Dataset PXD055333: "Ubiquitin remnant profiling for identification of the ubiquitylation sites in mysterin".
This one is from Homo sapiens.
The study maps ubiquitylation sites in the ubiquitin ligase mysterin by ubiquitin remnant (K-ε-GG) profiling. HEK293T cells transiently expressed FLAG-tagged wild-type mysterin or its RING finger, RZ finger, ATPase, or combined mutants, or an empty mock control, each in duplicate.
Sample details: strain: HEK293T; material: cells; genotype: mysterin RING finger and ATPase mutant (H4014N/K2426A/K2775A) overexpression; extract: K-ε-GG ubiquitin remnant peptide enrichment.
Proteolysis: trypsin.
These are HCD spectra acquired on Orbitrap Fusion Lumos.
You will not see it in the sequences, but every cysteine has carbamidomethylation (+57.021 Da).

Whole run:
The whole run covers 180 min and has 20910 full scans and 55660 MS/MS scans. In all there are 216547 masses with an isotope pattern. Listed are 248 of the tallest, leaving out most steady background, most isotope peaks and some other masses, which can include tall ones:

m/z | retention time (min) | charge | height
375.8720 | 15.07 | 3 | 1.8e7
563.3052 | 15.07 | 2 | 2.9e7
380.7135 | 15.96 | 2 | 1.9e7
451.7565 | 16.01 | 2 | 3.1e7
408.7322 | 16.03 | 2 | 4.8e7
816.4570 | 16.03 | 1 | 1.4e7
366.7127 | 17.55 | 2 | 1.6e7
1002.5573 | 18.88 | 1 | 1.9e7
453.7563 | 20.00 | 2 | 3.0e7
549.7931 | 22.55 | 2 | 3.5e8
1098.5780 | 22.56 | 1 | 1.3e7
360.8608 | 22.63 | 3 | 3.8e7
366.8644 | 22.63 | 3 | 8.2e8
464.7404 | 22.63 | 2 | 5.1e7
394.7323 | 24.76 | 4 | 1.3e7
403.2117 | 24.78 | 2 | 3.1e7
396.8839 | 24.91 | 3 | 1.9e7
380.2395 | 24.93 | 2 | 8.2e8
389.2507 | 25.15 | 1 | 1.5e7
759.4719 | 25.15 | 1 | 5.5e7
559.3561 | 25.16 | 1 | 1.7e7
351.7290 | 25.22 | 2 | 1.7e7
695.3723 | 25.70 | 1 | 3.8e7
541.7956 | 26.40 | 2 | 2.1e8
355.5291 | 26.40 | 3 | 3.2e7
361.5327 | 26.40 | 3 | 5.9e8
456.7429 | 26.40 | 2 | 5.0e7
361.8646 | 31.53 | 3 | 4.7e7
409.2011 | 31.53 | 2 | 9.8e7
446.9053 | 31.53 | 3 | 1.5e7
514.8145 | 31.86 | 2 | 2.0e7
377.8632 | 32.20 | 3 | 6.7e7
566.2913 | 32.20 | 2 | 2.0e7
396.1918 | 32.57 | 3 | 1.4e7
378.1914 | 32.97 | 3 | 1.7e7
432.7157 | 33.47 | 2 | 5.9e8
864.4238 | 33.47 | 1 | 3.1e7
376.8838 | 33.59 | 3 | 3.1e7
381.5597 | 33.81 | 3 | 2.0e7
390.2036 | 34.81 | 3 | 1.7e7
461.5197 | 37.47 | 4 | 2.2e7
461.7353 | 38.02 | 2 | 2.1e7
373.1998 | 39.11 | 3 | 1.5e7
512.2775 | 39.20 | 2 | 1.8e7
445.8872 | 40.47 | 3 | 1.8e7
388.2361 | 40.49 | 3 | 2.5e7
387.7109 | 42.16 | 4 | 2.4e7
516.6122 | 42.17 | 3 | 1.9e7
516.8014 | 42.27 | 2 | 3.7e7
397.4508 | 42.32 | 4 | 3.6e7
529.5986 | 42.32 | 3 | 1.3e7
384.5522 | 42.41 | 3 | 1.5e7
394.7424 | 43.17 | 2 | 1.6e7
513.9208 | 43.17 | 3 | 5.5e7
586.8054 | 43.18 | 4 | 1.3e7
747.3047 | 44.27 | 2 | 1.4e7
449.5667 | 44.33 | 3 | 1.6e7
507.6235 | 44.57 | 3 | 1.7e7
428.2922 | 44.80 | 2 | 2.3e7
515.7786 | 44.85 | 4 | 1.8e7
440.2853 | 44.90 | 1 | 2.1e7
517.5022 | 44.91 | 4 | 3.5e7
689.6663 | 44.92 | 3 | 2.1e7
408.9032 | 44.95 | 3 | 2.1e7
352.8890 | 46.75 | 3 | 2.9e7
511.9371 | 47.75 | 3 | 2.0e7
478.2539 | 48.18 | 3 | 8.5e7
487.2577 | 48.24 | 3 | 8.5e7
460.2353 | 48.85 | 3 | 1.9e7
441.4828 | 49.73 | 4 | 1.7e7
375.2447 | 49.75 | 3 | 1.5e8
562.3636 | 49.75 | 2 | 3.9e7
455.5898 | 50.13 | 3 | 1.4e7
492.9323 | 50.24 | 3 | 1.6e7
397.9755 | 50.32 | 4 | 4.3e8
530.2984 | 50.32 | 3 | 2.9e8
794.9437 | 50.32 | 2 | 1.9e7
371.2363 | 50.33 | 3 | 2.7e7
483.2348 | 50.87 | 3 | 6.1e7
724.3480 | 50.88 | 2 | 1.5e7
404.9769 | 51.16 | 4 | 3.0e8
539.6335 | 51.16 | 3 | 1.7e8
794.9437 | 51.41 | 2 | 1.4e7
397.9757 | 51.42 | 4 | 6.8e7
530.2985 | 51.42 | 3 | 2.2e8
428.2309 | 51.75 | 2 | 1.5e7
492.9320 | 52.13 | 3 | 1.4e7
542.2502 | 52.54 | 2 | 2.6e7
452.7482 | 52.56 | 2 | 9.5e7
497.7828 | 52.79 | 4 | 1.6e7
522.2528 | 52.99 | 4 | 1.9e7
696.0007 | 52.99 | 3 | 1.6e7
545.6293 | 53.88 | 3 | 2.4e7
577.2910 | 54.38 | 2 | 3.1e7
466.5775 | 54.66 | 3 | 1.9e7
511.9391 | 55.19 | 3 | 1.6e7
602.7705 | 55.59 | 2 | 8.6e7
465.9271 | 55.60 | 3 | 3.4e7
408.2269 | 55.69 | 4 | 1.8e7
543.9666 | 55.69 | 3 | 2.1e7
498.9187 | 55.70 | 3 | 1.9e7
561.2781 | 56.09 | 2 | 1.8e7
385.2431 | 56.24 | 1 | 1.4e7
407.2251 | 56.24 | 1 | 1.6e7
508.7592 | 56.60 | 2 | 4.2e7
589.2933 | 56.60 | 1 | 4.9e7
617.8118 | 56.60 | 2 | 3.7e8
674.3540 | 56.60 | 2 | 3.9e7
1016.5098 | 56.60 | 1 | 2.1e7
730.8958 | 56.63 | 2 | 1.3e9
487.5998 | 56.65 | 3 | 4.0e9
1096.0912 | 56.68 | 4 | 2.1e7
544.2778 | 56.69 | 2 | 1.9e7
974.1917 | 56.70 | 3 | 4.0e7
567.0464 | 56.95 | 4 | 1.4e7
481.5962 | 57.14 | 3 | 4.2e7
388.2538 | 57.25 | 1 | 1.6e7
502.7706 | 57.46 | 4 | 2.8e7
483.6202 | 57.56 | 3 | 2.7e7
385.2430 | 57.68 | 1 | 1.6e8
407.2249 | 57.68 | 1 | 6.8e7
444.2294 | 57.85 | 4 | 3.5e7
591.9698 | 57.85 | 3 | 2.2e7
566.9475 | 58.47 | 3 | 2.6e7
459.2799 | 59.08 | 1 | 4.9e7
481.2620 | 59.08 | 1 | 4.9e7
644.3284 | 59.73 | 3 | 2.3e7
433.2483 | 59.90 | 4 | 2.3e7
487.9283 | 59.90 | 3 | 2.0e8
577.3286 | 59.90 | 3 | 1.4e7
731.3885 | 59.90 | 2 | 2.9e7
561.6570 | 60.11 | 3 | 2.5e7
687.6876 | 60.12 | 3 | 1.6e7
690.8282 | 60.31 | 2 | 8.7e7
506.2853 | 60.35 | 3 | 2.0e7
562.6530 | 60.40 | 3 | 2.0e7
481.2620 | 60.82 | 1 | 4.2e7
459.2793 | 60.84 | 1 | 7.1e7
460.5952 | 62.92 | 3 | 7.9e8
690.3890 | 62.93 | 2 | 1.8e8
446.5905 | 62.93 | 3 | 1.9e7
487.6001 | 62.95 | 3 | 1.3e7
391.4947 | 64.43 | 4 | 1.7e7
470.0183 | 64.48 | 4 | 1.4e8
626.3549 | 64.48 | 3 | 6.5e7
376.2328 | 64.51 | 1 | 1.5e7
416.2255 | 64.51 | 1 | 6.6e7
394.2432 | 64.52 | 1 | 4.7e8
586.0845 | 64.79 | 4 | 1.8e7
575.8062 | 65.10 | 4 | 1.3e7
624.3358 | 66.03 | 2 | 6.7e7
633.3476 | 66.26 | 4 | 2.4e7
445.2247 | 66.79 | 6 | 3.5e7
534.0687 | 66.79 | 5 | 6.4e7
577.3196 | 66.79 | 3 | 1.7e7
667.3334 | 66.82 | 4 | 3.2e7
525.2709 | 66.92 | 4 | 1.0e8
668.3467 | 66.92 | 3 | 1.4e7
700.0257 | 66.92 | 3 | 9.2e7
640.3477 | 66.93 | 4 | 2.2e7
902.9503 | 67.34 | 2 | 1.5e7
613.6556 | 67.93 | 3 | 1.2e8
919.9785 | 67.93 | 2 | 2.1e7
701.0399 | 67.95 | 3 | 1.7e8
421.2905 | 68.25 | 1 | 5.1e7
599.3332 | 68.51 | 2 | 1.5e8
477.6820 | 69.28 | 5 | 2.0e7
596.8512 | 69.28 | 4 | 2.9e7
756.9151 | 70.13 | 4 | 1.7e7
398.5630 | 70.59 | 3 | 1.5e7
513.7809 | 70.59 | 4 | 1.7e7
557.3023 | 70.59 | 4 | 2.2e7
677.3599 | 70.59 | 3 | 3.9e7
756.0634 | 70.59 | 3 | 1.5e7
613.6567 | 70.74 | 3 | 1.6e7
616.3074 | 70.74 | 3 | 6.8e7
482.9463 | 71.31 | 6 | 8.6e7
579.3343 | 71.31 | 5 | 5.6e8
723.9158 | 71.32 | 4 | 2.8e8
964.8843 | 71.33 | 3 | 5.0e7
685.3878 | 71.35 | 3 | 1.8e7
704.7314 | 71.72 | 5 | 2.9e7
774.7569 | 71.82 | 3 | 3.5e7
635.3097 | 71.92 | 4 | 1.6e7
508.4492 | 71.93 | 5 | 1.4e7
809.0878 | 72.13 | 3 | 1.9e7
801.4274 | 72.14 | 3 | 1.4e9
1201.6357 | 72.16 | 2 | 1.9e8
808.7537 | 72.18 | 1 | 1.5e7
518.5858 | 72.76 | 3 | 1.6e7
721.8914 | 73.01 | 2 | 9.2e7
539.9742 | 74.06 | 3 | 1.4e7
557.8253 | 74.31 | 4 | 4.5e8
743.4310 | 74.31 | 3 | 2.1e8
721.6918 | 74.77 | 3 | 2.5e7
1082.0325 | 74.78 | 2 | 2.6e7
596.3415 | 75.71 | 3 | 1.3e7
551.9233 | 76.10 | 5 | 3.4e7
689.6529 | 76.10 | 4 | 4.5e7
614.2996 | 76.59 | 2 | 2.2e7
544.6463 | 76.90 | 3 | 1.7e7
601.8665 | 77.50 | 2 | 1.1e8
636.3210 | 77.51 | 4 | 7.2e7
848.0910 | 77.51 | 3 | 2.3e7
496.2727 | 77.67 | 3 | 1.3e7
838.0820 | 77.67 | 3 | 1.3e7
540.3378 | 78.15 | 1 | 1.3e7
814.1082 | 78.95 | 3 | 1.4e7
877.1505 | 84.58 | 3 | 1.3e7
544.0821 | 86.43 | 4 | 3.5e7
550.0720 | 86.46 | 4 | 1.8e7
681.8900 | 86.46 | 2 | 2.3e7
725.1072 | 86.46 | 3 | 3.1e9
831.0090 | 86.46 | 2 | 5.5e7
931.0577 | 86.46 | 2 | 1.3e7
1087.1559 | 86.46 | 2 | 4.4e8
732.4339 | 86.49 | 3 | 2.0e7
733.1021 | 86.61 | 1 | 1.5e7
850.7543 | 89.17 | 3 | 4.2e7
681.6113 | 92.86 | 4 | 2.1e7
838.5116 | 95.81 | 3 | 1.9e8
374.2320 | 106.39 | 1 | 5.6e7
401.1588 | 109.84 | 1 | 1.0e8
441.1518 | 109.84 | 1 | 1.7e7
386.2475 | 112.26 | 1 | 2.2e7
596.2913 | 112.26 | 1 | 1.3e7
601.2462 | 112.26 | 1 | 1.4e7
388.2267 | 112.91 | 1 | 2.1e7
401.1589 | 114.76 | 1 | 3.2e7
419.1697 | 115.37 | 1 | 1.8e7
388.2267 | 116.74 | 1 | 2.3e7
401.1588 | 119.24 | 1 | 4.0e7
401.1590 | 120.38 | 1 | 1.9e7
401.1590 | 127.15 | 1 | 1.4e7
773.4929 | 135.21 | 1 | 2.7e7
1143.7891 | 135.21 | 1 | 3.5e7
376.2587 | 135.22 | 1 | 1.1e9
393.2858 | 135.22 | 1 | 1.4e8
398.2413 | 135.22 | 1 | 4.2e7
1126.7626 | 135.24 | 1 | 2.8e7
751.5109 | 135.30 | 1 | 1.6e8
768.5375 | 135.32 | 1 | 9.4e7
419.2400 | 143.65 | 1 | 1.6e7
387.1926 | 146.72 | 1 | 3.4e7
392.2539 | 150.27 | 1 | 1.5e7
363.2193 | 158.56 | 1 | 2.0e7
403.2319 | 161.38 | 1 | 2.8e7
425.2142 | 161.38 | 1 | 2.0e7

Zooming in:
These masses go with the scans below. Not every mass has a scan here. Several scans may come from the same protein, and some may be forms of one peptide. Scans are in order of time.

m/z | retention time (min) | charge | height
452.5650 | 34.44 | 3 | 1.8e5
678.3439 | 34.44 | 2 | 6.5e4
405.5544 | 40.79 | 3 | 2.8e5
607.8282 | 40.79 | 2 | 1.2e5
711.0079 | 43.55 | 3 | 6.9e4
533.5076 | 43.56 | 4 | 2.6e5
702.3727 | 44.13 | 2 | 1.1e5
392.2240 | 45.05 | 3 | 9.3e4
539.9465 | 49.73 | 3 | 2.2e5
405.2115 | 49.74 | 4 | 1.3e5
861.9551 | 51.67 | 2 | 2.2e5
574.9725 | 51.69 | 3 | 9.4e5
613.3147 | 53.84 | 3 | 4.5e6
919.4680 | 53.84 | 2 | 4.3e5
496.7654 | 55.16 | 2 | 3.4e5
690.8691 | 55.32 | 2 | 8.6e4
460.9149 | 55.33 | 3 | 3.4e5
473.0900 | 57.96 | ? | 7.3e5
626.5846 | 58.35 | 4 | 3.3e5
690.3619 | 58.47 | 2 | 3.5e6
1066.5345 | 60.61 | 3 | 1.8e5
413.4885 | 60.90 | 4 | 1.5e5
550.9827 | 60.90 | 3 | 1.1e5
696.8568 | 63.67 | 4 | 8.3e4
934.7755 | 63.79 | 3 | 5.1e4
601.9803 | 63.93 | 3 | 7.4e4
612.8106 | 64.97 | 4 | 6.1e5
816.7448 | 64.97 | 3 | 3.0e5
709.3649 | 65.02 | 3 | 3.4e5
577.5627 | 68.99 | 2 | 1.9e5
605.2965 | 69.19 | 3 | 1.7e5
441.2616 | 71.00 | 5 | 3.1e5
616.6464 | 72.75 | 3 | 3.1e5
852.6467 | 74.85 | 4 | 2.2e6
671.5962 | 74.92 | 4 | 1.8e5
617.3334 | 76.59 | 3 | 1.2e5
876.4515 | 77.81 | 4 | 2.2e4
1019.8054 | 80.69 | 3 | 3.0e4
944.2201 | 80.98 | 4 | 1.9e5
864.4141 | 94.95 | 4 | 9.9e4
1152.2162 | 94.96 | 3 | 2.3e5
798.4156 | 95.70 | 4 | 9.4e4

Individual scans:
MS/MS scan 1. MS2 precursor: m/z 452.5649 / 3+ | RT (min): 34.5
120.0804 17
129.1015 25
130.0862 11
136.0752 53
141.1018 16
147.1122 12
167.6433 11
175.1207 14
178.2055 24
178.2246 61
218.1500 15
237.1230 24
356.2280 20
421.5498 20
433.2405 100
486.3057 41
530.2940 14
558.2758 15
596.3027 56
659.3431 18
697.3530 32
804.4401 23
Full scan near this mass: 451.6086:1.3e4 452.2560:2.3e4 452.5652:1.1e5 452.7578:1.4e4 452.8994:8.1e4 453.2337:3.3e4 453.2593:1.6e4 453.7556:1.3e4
Peak assignments:
y4	433.2405
y5	596.3027
Imm-Y	136.0752
y6	697.3530
y1-H2O	129.1015
b2	356.2280
b5	659.3431
y2	218.1500
b4	530.2940
y1	147.1122
y1-NH3	130.0862
Candidates:
#1 K[GG]LSSETYSQAK: very strong, 99%

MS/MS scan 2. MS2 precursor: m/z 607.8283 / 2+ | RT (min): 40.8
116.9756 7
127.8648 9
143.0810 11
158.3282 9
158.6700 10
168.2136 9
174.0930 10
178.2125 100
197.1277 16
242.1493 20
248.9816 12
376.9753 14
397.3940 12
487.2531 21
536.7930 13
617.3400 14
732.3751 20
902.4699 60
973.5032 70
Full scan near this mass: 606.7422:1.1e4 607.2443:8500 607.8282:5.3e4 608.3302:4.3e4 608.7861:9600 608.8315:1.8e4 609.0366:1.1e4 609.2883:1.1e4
Peak assignments:
y8	973.5032
y7	902.4699
y8++	487.2531
b3	242.1493
y5	732.3751
y4	617.3400
y9++	536.7930
b2	143.0810
Candidates:
#1 AAVAGLDK[GG]AER: very strong, 99%

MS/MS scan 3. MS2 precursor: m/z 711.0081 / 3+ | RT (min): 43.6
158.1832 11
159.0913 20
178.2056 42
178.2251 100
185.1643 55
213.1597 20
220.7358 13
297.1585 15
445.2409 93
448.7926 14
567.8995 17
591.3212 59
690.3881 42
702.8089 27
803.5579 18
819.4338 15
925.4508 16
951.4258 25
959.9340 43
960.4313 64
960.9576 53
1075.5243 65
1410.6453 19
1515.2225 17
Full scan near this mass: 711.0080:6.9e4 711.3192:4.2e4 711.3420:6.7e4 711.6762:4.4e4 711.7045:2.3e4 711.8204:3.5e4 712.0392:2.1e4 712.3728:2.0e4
Peak assignments:
y15++ isotope	960.4313
y4	591.3212
a2	185.1643
y15++	959.9340
y5	690.3881
y15-NH3++	951.4258
b2	213.1597
y6	819.4338
Candidates:
#1 VILEEHSTCENEVSK[GG]SR: strong, 90%

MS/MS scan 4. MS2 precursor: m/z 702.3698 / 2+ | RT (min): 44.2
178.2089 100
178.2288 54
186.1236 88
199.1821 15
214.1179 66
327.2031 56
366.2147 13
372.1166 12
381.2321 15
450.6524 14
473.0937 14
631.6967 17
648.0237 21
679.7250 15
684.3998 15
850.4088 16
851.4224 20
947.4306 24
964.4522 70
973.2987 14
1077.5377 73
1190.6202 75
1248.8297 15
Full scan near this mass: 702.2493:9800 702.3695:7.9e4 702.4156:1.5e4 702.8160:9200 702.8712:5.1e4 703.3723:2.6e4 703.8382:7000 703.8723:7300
Peak assignments:
a2	186.1236
y9	1190.6202
y8	1077.5377
y7	964.4522
b2	214.1179
b3	327.2031
y7-NH3	947.4306
y6	850.4088
Candidates:
#1 NVLLNNSEK[GG]MK: moderate, 80%
#2 NVLLNNSEKMK[GG]: very weak, 10%

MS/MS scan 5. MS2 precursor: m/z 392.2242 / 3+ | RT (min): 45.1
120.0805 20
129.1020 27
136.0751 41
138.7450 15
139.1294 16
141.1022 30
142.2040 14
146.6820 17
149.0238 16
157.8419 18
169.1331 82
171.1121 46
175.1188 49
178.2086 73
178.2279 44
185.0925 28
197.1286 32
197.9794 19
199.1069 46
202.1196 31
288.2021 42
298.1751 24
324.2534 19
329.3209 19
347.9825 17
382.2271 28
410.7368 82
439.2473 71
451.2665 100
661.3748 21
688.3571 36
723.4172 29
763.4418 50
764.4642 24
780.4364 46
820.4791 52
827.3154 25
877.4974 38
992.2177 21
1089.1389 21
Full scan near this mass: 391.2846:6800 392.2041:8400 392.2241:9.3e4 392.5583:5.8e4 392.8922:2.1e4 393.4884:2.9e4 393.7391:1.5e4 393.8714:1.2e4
Peak assignments:
y3	451.2665
y6++	439.2473
y1	175.1188
y5	780.4364
b2	199.1069
a2	171.1121
y2	288.2021
Imm-Y	136.0751
y6	877.4974
b3	298.1751
Candidates:
#1 TPVPSK[GG]YIR: very strong, 99%

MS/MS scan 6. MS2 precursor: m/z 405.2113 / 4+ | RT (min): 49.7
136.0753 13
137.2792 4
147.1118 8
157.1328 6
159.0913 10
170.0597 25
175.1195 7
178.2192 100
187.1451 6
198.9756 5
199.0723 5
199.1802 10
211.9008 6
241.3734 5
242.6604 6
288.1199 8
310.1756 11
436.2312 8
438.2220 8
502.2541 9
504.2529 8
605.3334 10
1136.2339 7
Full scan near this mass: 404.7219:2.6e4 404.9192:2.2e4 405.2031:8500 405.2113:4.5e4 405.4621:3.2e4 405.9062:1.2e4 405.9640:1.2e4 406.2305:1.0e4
Peak assignments:
Imm-Y	136.0753
y2	310.1756
b5	502.2541
y4	504.2529
y1	147.1118
b3	288.1199
b2-H2O	199.0723
Candidates:
#1 DTALTIAADK[GG]GHYK: strong, 90%

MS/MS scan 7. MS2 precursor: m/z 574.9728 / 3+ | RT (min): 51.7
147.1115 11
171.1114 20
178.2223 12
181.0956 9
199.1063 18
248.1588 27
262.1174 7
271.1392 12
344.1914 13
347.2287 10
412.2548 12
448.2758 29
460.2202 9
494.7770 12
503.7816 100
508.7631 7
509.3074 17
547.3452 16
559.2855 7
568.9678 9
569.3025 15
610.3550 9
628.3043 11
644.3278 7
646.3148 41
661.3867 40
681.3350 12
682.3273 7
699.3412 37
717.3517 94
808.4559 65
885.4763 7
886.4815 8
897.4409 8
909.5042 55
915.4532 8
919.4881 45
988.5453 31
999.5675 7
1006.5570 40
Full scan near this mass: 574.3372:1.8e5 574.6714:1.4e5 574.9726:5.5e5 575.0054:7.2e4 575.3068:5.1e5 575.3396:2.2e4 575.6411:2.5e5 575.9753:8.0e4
Peak assignments:
y9++	503.7816
b7	717.3517
y7	808.4559
y8	909.5042
b6	646.3148
y9	1006.5570
y6	661.3867
b7-H2O	699.3412
y9-H2O	988.5453
y4	448.2758
y2	248.1588
PT-CO internal	171.1114
PT internal	199.1063
y5	547.3452
p-H2O+++ isotope	569.3025
b2	344.1914
y9-H2O++	494.7770
b6-H2O	628.3043
y1	147.1115
y3	347.2287
PT-H2O internal	181.0956
p-H2O+++	568.9678
PTFN internal	460.2202
b9-H2O	897.4409
b9	915.4532
PTFNV internal	559.2855
FN internal	262.1174
Candidates:
#1 TK[GG]STGGAPTFNVTVTK: very strong, 99%

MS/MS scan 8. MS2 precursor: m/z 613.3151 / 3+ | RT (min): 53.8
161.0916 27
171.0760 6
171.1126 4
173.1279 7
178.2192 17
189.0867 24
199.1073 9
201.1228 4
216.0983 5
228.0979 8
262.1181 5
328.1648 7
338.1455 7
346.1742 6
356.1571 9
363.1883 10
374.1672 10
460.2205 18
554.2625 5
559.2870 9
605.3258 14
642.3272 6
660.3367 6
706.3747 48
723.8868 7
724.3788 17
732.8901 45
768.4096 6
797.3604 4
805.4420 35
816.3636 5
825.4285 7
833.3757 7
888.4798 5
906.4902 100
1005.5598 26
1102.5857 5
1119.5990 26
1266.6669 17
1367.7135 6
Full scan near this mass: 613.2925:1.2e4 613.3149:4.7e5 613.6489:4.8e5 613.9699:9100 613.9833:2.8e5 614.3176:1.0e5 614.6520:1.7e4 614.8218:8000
Peak assignments:
y7	906.4902
y5	706.3747
y12++	732.8901
y6	805.4420
a2	161.0916
y9	1119.5990
y8	1005.5598
b2	189.0867
PTFN internal	460.2205
y10	1266.6669
y12-NH3++	724.3788
y4	605.3258
y3	363.1883
b5	374.1672
PTFNV internal	559.2870
PT internal	199.1073
b5-H2O	356.1571
b3-H2O	228.0979
y15++	825.4285
b9	833.3757
VT-CO internal	173.1279
y12-H2O++	723.8868
a5	346.1742
b2-H2O	171.0760
y13++	768.4096
y11	1367.7135
PTFNVT internal	660.3367
y9-NH3	1102.5857
FN internal	262.1181
TGG internal	216.0983
y7-H2O	888.4798
b7-H2O	554.2625
PT-CO internal	171.1126
VT internal	201.1228
Candidates:
#1 STGGAPTFNVTVTK[GG]TDK: very strong, 99%

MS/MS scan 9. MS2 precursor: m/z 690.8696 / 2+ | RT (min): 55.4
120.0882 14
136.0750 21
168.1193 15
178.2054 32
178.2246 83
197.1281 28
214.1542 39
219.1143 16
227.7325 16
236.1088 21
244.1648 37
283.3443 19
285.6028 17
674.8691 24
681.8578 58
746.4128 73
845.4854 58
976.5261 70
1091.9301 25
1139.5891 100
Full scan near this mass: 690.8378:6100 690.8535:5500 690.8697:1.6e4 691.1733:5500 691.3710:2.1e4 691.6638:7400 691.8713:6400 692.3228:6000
Peak assignments:
y8	1139.5891
y5	746.4128
y7	976.5261
p-H2O++	681.8578
y6	845.4854
a2	214.1542
Imm-Y	136.0750
Candidates:
#1 QLYMVSK[GG]ELR: strong, 90%

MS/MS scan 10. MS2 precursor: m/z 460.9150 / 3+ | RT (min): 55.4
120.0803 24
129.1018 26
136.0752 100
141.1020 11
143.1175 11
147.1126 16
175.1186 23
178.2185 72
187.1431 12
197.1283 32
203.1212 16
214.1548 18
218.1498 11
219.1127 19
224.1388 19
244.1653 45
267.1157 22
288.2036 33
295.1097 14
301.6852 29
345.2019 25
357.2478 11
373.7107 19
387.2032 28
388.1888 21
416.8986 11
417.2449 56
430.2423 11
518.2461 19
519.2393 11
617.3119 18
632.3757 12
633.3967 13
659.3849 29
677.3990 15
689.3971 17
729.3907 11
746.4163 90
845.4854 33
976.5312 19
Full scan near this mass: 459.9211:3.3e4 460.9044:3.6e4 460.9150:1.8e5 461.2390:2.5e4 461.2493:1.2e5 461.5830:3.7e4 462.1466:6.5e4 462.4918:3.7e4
The same neutral mass as scan 9, at another charge and at about the same time. Recurring here: scan 9's y5, y6 and y7.
Peak assignments:
Imm-Y	136.0752
y5	746.4163
y3	417.2449
y2	288.2036
y6	845.4854
y4	659.3849
b3-H2O	387.2032
y1	175.1186
YM-CO internal	267.1157
b3-NH3	388.1888
b4-H2O	518.2461
y7	976.5312
y5++	373.7107
b2-H2O	224.1388
b5-H2O	617.3119
a2	214.1548
YM internal	295.1097
y5-NH3	729.3907
Candidates:
#1 QLYMVSK[GG]ELR: very strong, 99%

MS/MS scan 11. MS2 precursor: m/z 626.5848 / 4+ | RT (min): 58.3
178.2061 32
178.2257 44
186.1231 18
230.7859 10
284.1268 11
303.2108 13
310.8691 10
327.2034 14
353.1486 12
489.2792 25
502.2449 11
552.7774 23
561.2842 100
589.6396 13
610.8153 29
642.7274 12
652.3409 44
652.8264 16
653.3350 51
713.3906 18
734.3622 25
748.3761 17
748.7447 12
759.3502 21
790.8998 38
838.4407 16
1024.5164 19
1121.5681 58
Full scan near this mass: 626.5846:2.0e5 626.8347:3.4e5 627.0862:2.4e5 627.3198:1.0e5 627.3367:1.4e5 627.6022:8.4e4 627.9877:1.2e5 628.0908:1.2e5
Peak assignments:
y10++	561.2842
y10	1121.5681
y5	652.3409
y11++	610.8153
y4	489.2792
b20+++	734.3622
y10-NH3++	552.7774
y9	1024.5164
b2	186.1231
b7	713.3906
y7	838.4407
NLV internal	327.2034
y2	303.2108
Candidates:
#1 GKEDALVTK[GG]NLVPGESVYGEKR: strong, 85%
#2 GK[GG]EDALVTKNLVPGESVYGEKR: very weak, 5%

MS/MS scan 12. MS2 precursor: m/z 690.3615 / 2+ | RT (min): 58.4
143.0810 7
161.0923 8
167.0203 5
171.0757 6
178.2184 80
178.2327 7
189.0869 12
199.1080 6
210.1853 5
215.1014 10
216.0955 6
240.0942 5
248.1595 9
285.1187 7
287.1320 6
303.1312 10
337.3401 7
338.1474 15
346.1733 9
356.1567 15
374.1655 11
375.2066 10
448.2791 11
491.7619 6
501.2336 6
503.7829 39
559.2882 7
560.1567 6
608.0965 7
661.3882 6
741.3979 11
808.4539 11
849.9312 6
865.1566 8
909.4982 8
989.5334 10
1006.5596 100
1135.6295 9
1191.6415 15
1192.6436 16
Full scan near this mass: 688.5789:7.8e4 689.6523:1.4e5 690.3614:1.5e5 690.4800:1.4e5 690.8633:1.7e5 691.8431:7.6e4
Compared with scan 7, the neutral mass is about 343.19 Da lighter. Recurring here: that scan's y2, y4, y6, y7, y8, y9 and y9++. Shifted by that mass: that scan's b6 to 303.1312 (b4 here), b7 to 374.1655 (b5 here).
Peak assignments:
y9	1006.5596
y9++	503.7829
y12 isotope	1192.6436
y12	1191.6415
b5-H2O	356.1567
b2	189.0869
y4	448.2791
b5	374.1655
y7	808.4539
b4	303.1312
y9-NH3	989.5334
a5	346.1733
y2	248.1595
a2	161.0923
y8	909.4982
y11-NH3++	559.2882
b4-H2O	285.1187
y6	661.3882
PT internal	199.1080
b2-H2O	171.0757
Candidates:
#1 STGGAPTFNVTVTK: very strong, 99%

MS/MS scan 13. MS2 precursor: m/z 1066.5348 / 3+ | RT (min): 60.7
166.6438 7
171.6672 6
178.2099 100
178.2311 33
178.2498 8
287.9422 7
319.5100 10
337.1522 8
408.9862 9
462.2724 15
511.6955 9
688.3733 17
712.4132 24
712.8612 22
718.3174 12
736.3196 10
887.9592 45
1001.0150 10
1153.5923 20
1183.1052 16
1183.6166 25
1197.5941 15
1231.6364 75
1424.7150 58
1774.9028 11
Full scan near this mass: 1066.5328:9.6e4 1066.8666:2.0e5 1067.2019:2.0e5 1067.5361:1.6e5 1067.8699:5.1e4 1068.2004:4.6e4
Peak assignments:
y23++	1231.6364
y12	1424.7150
y16++	887.9592
y22++ isotope	1183.6166
y5	712.4132
y12++	712.8612
y9	1153.5923
y22++	1183.1052
PPPVA internal	462.2724
b13	1197.5941
b8-H2O	718.3174
y16	1774.9028
y18++	1001.0150
b8	736.3196
Candidates:
#1 YGGSVGSQPPPVAPEPGPVPSSPSQEPPTK[GG]R: weak, 60%

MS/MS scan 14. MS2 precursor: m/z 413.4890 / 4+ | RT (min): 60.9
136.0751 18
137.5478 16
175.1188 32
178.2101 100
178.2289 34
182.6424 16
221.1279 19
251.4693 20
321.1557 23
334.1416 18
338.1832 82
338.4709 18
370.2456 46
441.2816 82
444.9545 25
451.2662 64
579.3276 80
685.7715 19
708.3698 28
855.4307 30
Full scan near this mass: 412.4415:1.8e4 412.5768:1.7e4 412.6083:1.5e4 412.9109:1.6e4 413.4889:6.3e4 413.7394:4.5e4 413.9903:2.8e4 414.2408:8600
Peak assignments:
b5	441.2816
y2	338.1832
y5	579.3276
y3	451.2662
b4	370.2456
y1	175.1188
y7	855.4307
y6	708.3698
y2-NH3	321.1557
FEG internal	334.1416
Imm-Y	136.0751
Candidates:
#1 KGLAAIK[GG]FEGAIYR: very strong, 98%

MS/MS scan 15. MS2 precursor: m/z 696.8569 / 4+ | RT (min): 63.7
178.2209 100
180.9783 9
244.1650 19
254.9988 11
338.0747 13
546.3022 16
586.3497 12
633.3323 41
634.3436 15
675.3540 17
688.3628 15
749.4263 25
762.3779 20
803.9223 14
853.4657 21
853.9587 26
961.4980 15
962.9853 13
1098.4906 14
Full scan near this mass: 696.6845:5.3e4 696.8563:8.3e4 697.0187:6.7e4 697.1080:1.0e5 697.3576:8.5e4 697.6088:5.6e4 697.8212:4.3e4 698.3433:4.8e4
Peak assignments:
y6	633.3323
b13++	853.4657
y7	762.3779
b6-NH3	675.3540
y5	546.3022
b15++	961.4980
b12++	803.9223
Candidates:
#1 KSPHLEK[GG]FHQFLVSETESGNISR: weak, 50%
#2 K[GG]SPHLEKFHQFLVSETESGNISR: weak, 40%

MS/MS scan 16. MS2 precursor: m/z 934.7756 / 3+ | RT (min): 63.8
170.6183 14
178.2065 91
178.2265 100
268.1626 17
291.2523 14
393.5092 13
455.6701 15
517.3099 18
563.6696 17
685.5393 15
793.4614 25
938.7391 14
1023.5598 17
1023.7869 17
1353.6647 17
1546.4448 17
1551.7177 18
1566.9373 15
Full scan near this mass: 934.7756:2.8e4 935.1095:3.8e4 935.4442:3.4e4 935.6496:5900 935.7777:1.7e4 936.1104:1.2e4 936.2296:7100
Peak assignments:
y5	793.4614
y3	517.3099
y12-NH3	1551.7177
y7	1023.5598
b3-H2O	268.1626
y10	1353.6647
Candidates:
#1 VSVMGTDQSESINTSNETEYLK[GG]QK: weak, 60%

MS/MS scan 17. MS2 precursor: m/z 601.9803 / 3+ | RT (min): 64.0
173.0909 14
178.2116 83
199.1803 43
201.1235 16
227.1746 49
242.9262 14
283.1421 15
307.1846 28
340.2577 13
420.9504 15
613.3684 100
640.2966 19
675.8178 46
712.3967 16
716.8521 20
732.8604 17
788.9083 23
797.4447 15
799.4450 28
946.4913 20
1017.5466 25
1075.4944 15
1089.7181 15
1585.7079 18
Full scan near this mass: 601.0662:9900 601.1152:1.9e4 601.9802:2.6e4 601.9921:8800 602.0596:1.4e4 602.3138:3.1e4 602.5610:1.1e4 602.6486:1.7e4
Peak assignments:
y5	613.3684
y5++	307.1846
y7	799.4450
y9	1017.5466
y8	946.4913
b2	201.1235
Candidates:
#1 LSTADGK[GG]AFADPEVLR: strong, 90%

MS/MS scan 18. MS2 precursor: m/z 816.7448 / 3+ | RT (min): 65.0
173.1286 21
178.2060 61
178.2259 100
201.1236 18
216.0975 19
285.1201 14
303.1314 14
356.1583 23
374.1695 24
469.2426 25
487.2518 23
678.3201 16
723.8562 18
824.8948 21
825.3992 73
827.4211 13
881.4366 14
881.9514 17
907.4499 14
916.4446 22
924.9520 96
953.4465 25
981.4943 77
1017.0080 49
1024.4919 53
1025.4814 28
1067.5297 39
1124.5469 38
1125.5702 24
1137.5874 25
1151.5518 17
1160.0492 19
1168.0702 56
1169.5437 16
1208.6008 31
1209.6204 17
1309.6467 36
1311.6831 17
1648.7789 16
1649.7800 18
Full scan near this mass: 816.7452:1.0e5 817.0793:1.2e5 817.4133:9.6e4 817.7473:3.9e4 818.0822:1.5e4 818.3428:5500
Peak assignments:
y15++	924.9520
y16++	981.4943
y5	825.3992
y20++	1168.0702
y7	1024.4919
y17++	1017.0080
y18++	1067.5297
y19++	1124.5469
y10	1309.6467
y9	1208.6008
y8	1137.5874
b5-H2O	469.2426
y6	953.4465
SNTA internal	374.1695
b5	487.2518
y15-NH3++	916.4446
a2	173.1286
y13++	824.8948
NT internal	216.0975
y13 isotope	1649.7800
b2	201.1236
y11++	723.8562
b20++	1151.5518
y13	1648.7789
y4	678.3201
SNT-H2O internal	285.1201
y14++	881.4366
SNT internal	303.1314
Candidates:
#1 ISNTAISISDHTALAQFCK[GG]EK: strong, 85%
#2 ISNTAISISDHTALAQFCKEK[GG]: very weak, 15%

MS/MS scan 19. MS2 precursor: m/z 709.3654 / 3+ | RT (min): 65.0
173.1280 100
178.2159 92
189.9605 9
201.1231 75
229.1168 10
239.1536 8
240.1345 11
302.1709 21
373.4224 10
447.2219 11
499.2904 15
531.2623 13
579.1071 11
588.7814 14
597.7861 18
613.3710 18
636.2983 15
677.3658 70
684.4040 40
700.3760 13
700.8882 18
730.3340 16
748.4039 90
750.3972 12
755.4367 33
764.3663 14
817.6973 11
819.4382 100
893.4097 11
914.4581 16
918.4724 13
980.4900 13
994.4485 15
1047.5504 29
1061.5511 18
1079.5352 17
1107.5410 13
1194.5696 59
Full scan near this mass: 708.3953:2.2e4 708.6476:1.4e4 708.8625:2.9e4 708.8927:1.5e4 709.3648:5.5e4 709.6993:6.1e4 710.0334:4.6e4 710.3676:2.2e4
Peak assignments:
y8	819.4382
a2	173.1280
y7	748.4039
b2	201.1231
y6	677.3658
b10	1194.5696
y7-CH4SO	684.4040
y8-CH4SO	755.4367
y10	1047.5504
b3	302.1709
b10++	597.7861
y6-CH4SO	613.3710
b9	1079.5352
TYK[GG]E internal	636.2983
b10-H2O++	588.7814
b9-H2O++	531.2623
b4-H2O	447.2219
DI internal	229.1168
Candidates:
#1 SLTYK[GG]ESGVDIAAGNM[Oxidation]LVK: strong, 90%

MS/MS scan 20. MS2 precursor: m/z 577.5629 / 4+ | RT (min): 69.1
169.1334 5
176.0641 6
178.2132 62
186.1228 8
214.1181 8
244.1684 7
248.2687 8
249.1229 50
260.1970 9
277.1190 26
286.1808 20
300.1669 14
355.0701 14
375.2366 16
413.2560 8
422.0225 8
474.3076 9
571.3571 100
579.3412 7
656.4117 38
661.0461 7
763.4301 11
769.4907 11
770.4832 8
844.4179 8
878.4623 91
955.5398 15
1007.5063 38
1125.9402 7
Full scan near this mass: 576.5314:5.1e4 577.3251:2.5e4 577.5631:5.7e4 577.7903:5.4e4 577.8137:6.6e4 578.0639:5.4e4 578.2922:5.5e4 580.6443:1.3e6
Peak assignments:
y5	571.3571
y5++	286.1808
y3	375.2366
b3	300.1669
y4	474.3076
b2	186.1228
Candidates:
#1 GKNPPPEFAK[GG]VSPCLPVLSR: weak, 60%
#2 GK[GG]NPPPEFAKVSPCLPVLSR: very weak, 30%

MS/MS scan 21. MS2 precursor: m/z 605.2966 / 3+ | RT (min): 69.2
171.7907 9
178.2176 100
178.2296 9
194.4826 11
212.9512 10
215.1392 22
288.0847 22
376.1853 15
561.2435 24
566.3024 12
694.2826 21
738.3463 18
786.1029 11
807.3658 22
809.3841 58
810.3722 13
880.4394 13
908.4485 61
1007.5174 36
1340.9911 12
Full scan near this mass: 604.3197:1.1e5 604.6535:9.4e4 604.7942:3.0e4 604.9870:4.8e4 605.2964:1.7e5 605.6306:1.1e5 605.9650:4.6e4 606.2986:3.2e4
Peak assignments:
b9	908.4485
b8	809.3841
b10	1007.5174
SCAK[GG] internal	561.2435
y6	807.3658
y5	694.2826
b7	738.3463
y2	376.1853
b5	566.3024
Candidates:
#1 DLSHIGDAVVISCAK[GG]D: strong, 90%

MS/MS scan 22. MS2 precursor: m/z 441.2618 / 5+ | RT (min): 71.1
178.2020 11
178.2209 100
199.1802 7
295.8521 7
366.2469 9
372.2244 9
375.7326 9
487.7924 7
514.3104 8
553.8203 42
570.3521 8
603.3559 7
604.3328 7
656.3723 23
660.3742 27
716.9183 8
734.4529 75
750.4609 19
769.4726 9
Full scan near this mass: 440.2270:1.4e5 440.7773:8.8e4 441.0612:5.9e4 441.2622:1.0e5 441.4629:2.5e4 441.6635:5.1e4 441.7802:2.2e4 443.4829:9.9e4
Peak assignments:
y10++	553.8203
y13++	660.3742
b6	656.3723
y7	750.4609
y7++	375.7326
y4	372.2244
y14++	716.9183
y9-NH3++	487.7924
y11++	603.3559
Candidates:
#1 SK[GG]LAAAILGGVDQIHIKPGAK picked at isotope +1: strong, 90%

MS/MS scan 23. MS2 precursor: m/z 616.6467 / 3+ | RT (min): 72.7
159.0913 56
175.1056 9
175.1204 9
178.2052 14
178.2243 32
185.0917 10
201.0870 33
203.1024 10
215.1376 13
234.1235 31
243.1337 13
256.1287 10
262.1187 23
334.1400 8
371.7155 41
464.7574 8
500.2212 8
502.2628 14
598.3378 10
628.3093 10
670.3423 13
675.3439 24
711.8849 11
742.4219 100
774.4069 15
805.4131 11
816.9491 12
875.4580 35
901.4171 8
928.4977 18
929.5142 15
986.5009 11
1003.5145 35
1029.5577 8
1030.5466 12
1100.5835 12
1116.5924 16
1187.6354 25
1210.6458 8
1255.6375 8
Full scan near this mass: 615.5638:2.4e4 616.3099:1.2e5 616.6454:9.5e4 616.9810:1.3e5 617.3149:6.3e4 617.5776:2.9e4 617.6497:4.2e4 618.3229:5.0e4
Peak assignments: no ion series assigned
Candidates: no confident match

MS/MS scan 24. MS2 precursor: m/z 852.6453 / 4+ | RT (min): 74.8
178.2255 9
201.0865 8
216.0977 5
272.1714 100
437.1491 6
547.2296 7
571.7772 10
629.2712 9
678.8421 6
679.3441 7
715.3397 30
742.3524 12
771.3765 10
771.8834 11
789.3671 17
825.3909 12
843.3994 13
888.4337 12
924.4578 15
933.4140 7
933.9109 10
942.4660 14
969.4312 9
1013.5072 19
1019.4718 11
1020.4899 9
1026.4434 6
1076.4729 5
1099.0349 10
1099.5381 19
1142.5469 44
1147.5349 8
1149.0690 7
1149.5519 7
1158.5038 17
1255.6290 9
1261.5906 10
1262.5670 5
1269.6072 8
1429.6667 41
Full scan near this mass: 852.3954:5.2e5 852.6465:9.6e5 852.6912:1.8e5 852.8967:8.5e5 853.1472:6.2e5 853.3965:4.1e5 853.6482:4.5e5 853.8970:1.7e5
Peak assignments: no ion series assigned
Candidates: no reliable match

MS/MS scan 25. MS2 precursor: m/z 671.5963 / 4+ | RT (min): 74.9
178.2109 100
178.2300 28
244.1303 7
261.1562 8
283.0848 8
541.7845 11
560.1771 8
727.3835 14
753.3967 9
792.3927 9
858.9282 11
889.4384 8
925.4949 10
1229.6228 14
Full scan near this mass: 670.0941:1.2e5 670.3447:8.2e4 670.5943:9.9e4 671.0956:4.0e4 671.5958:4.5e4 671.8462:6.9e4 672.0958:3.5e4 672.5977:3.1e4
Peak assignments:
y10	1229.6228
y12-NH3++	727.3835
b8++	541.7845
y6	753.3967
b12-H2O++	792.3927
y2	261.1562
y2-NH3	244.1303
Candidates:
#1 LQK[GG]EQNLNMQLFSEIHNLQNK: weak, 60%

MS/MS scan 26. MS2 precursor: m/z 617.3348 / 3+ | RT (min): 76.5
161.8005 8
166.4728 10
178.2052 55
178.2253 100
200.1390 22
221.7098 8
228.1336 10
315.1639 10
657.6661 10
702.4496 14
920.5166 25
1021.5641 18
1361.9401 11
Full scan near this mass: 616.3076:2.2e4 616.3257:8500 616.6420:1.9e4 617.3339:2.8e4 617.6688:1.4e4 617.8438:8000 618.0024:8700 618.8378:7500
Peak assignments:
y7	920.5166
a2	200.1390
y8	1021.5641
y5	702.4496
b2	228.1336
Candidates:
#1 NLAM[Oxidation]GVNLTSMSK[GG]ILK: strong, 85%

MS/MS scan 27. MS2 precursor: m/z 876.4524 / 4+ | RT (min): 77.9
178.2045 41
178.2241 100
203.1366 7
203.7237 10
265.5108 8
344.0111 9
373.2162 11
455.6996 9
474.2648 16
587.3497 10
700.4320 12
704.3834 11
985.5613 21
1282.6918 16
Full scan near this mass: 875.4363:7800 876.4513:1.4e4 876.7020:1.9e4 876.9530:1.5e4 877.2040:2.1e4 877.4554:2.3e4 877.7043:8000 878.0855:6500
Peak assignments:
y9	985.5613
y4	474.2648
y6	700.4320
y3	373.2162
y5	587.3497
Candidates:
#1 K[GG]IVAKSSLQYSSPAPDGCGDQTLGDLLLTPTR: weak, 40%
#2 KIVAK[GG]SSLQYSSPAPDGCGDQTLGDLLLTPTR: very weak, 20%

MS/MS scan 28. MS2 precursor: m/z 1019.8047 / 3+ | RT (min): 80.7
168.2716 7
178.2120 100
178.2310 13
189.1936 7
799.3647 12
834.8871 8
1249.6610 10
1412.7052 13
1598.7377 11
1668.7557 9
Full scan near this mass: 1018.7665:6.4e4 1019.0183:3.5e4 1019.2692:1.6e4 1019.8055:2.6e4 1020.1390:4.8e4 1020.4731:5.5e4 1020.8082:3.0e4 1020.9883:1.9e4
Peak assignments:
y12++	799.3647
y13	1668.7557
y13++	834.8871
Candidates:
#1 AEDNADTLALVFEAPNQEK[GG]VSDYEM[Oxidation]K: weak, 40%
#2 AEDNADTLALVFEAPNQEKVSDYEM[Oxidation]K[GG]: very weak, 20%

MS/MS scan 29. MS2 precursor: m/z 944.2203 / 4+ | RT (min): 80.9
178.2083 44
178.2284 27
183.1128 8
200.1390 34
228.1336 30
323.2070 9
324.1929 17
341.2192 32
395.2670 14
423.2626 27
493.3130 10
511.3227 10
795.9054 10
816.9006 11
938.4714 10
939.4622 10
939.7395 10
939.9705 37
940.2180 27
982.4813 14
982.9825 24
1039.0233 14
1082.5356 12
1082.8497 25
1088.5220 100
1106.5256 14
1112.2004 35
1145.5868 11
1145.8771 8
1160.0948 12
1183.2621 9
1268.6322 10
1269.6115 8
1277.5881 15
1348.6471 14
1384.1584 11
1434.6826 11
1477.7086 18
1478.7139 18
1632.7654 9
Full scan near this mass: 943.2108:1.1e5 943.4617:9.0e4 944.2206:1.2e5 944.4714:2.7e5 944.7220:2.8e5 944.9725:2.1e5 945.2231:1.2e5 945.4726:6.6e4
Peak assignments:
y30+++	1088.5220
p-NH3++++	939.9705
y31+++	1112.2004
a2	200.1390
b3	341.2192
b2	228.1336
p-NH3++++ isotope	940.2180
b4-NH3	423.2626
y18++ isotope	982.9825
y13 isotope	1478.7139
y13	1477.7086
b3-NH3	324.1929
y11	1277.5881
y18++	982.4813
y19++	1039.0233
y20++	1160.0948
b5-H2O	493.3130
b5	511.3227
y14++	795.9054
y8	938.4714
b3-H2O	323.2070
Candidates:
#1 QVLVAPGNAGTACSEK[GG]ISNTAISISDHTALAQFCK: strong, 90%

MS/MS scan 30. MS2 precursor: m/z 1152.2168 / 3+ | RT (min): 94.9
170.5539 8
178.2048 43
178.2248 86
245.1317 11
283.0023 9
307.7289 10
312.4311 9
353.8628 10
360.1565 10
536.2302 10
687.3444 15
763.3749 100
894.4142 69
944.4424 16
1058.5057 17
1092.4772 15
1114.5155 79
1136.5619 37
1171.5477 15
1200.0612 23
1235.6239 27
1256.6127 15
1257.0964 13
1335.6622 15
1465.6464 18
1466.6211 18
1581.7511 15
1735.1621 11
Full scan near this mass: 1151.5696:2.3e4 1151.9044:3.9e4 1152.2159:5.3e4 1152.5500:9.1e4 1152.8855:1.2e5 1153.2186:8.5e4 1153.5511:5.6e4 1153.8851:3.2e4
Peak assignments:
y7	763.3749
y18++	1114.5155
y8	894.4142
y9	1136.5619
y10	1235.6239
b8	944.4424
b6	687.3444
y13	1581.7511
b2	245.1317
b3	360.1565
Candidates:
#1 LMDLDVEQLGIPEQEYSCVVK[GG]MPSGEFAR: strong, 90%

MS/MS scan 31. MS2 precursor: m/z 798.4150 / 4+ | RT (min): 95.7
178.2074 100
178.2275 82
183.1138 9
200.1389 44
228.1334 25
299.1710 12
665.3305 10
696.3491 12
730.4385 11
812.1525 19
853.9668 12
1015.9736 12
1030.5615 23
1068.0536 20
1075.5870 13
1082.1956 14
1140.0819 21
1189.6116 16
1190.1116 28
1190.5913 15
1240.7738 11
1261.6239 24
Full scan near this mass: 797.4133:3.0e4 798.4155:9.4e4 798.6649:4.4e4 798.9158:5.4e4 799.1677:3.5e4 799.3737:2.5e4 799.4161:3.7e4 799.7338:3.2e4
Peak assignments: no ion series assigned
Candidates: unidentified

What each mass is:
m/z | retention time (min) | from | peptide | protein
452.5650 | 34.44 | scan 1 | K[GG]LSSETYSQAK | NSUN2
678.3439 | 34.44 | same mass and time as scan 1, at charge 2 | K[GG]LSSETYSQAK | NSUN2
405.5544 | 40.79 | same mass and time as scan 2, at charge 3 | AAVAGLDK[GG]AER | GART
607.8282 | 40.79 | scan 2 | AAVAGLDK[GG]AER | GART
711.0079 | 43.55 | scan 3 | VILEEHSTCENEVSK[GG]SR | GCFC2
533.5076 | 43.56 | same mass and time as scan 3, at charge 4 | VILEEHSTCENEVSK[GG]SR | GCFC2
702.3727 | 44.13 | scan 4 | NVLLNNSEK[GG]MK (site uncertain) | NSUN2
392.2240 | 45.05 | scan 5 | TPVPSK[GG]YIR | COPG2
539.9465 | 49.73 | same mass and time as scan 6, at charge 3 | DTALTIAADK[GG]GHYK | ANKHD1 (or a close relative)
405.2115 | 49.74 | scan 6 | DTALTIAADK[GG]GHYK | ANKHD1 (or a close relative)
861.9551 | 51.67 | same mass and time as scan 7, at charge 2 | TK[GG]STGGAPTFNVTVTK | PFN1
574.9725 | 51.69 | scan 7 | TK[GG]STGGAPTFNVTVTK | PFN1
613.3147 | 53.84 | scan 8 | STGGAPTFNVTVTK[GG]TDK | PFN1
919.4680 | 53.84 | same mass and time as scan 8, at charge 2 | STGGAPTFNVTVTK[GG]TDK | PFN1
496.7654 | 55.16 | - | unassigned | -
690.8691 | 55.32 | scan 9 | QLYMVSK[GG]ELR | NSUN2
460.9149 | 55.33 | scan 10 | QLYMVSK[GG]ELR | NSUN2
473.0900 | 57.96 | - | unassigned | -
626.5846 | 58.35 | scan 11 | GKEDALVTK[GG]NLVPGESVYGEKR (site uncertain) | FBL
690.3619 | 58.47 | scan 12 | STGGAPTFNVTVTK | PFN1
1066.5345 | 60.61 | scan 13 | YGGSVGSQPPPVAPEPGPVPSSPSQEPPTK[GG]R (uncertain) | UBXN1, if the peptide is right
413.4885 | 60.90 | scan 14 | KGLAAIK[GG]FEGAIYR | GART
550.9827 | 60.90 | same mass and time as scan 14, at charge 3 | KGLAAIK[GG]FEGAIYR | GART
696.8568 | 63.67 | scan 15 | KSPHLEK[GG]FHQFLVSETESGNISR (site uncertain) | NSUN2
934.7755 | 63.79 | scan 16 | VSVMGTDQSESINTSNETEYLK[GG]QK (uncertain) | CDK5RAP2, if the peptide is right
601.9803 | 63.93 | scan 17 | LSTADGK[GG]AFADPEVLR | ANKHD1 (or a close relative)
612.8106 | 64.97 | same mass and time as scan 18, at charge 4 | ISNTAISISDHTALAQFCK[GG]EK (site uncertain) | GART
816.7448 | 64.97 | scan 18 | ISNTAISISDHTALAQFCK[GG]EK (site uncertain) | GART
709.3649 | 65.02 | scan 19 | SLTYK[GG]ESGVDIAAGNM[Oxidation]LVK | GART
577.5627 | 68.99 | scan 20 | GKNPPPEFAK[GG]VSPCLPVLSR (site uncertain) | KPNA6
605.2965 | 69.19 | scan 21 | DLSHIGDAVVISCAK[GG]D | PCNA
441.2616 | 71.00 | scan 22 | SK[GG]LAAAILGGVDQIHIKPGAK picked at isotope +1 | FBL
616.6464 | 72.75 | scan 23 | unassigned | -
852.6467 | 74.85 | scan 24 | unassigned | -
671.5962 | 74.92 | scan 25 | LQK[GG]EQNLNMQLFSEIHNLQNK (uncertain) | CDK5RAP2, if the peptide is right
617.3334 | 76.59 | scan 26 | NLAM[Oxidation]GVNLTSMSK[GG]ILK | PCNA
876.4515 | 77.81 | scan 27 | K[GG]IVAKSSLQYSSPAPDGCGDQTLGDLLLTPTR (only a guess) | GART, if the peptide is right
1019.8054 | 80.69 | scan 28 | AEDNADTLALVFEAPNQEK[GG]VSDYEM[Oxidation]K (only a guess) | PCNA, if the peptide is right
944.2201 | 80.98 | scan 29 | QVLVAPGNAGTACSEK[GG]ISNTAISISDHTALAQFCK | GART
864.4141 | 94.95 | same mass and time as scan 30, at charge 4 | LMDLDVEQLGIPEQEYSCVVK[GG]MPSGEFAR | PCNA
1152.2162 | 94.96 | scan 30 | LMDLDVEQLGIPEQEYSCVVK[GG]MPSGEFAR | PCNA
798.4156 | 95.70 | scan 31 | unassigned | -

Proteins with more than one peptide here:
- Scans 1, 4, 9, 10 and 15: 4 peptides of RNA cytosine C(5)-methyltransferase NSUN2 (NSUN2, Q08J23). These scans cover residues 138-160, 559-579 and 640-650 of its 767 residues.
- Scans 2, 14, 18, 19 and 29: 5 peptides of Trifunctional purine biosynthetic protein adenosine-3 (GART, P22102). These scans cover residues 29-65, 405-418, 434-452 and 845-855 of its 1010 residues. Scan 27 may belong here too.
- Scans 6 and 17: 2 peptides of Ankyrin repeat and KH domain-containing protein 1 (ANKHD1, Q8IWZ3). These scans cover residues 158-173 and 1293-1306 of its 2542 residues. Each could also come from a close relative.
- Scans 7, 8 and 12: 3 peptides of Profilin-1 (PFN1, P07737). These scans cover residues 90-108 of its 140 residues.
- Scans 11 and 22: 2 peptides of rRNA 2'-O-methyltransferase fibrillarin (FBL, P22087). These scans cover residues 101-122 and 142-162 of its 321 residues.
- Scans 21, 26 and 30: 3 peptides of Proliferating cell nuclear antigen (PCNA, P12004). These scans cover residues 65-80, 118-146 and 150-165 of its 261 residues. Scan 28 may belong here too.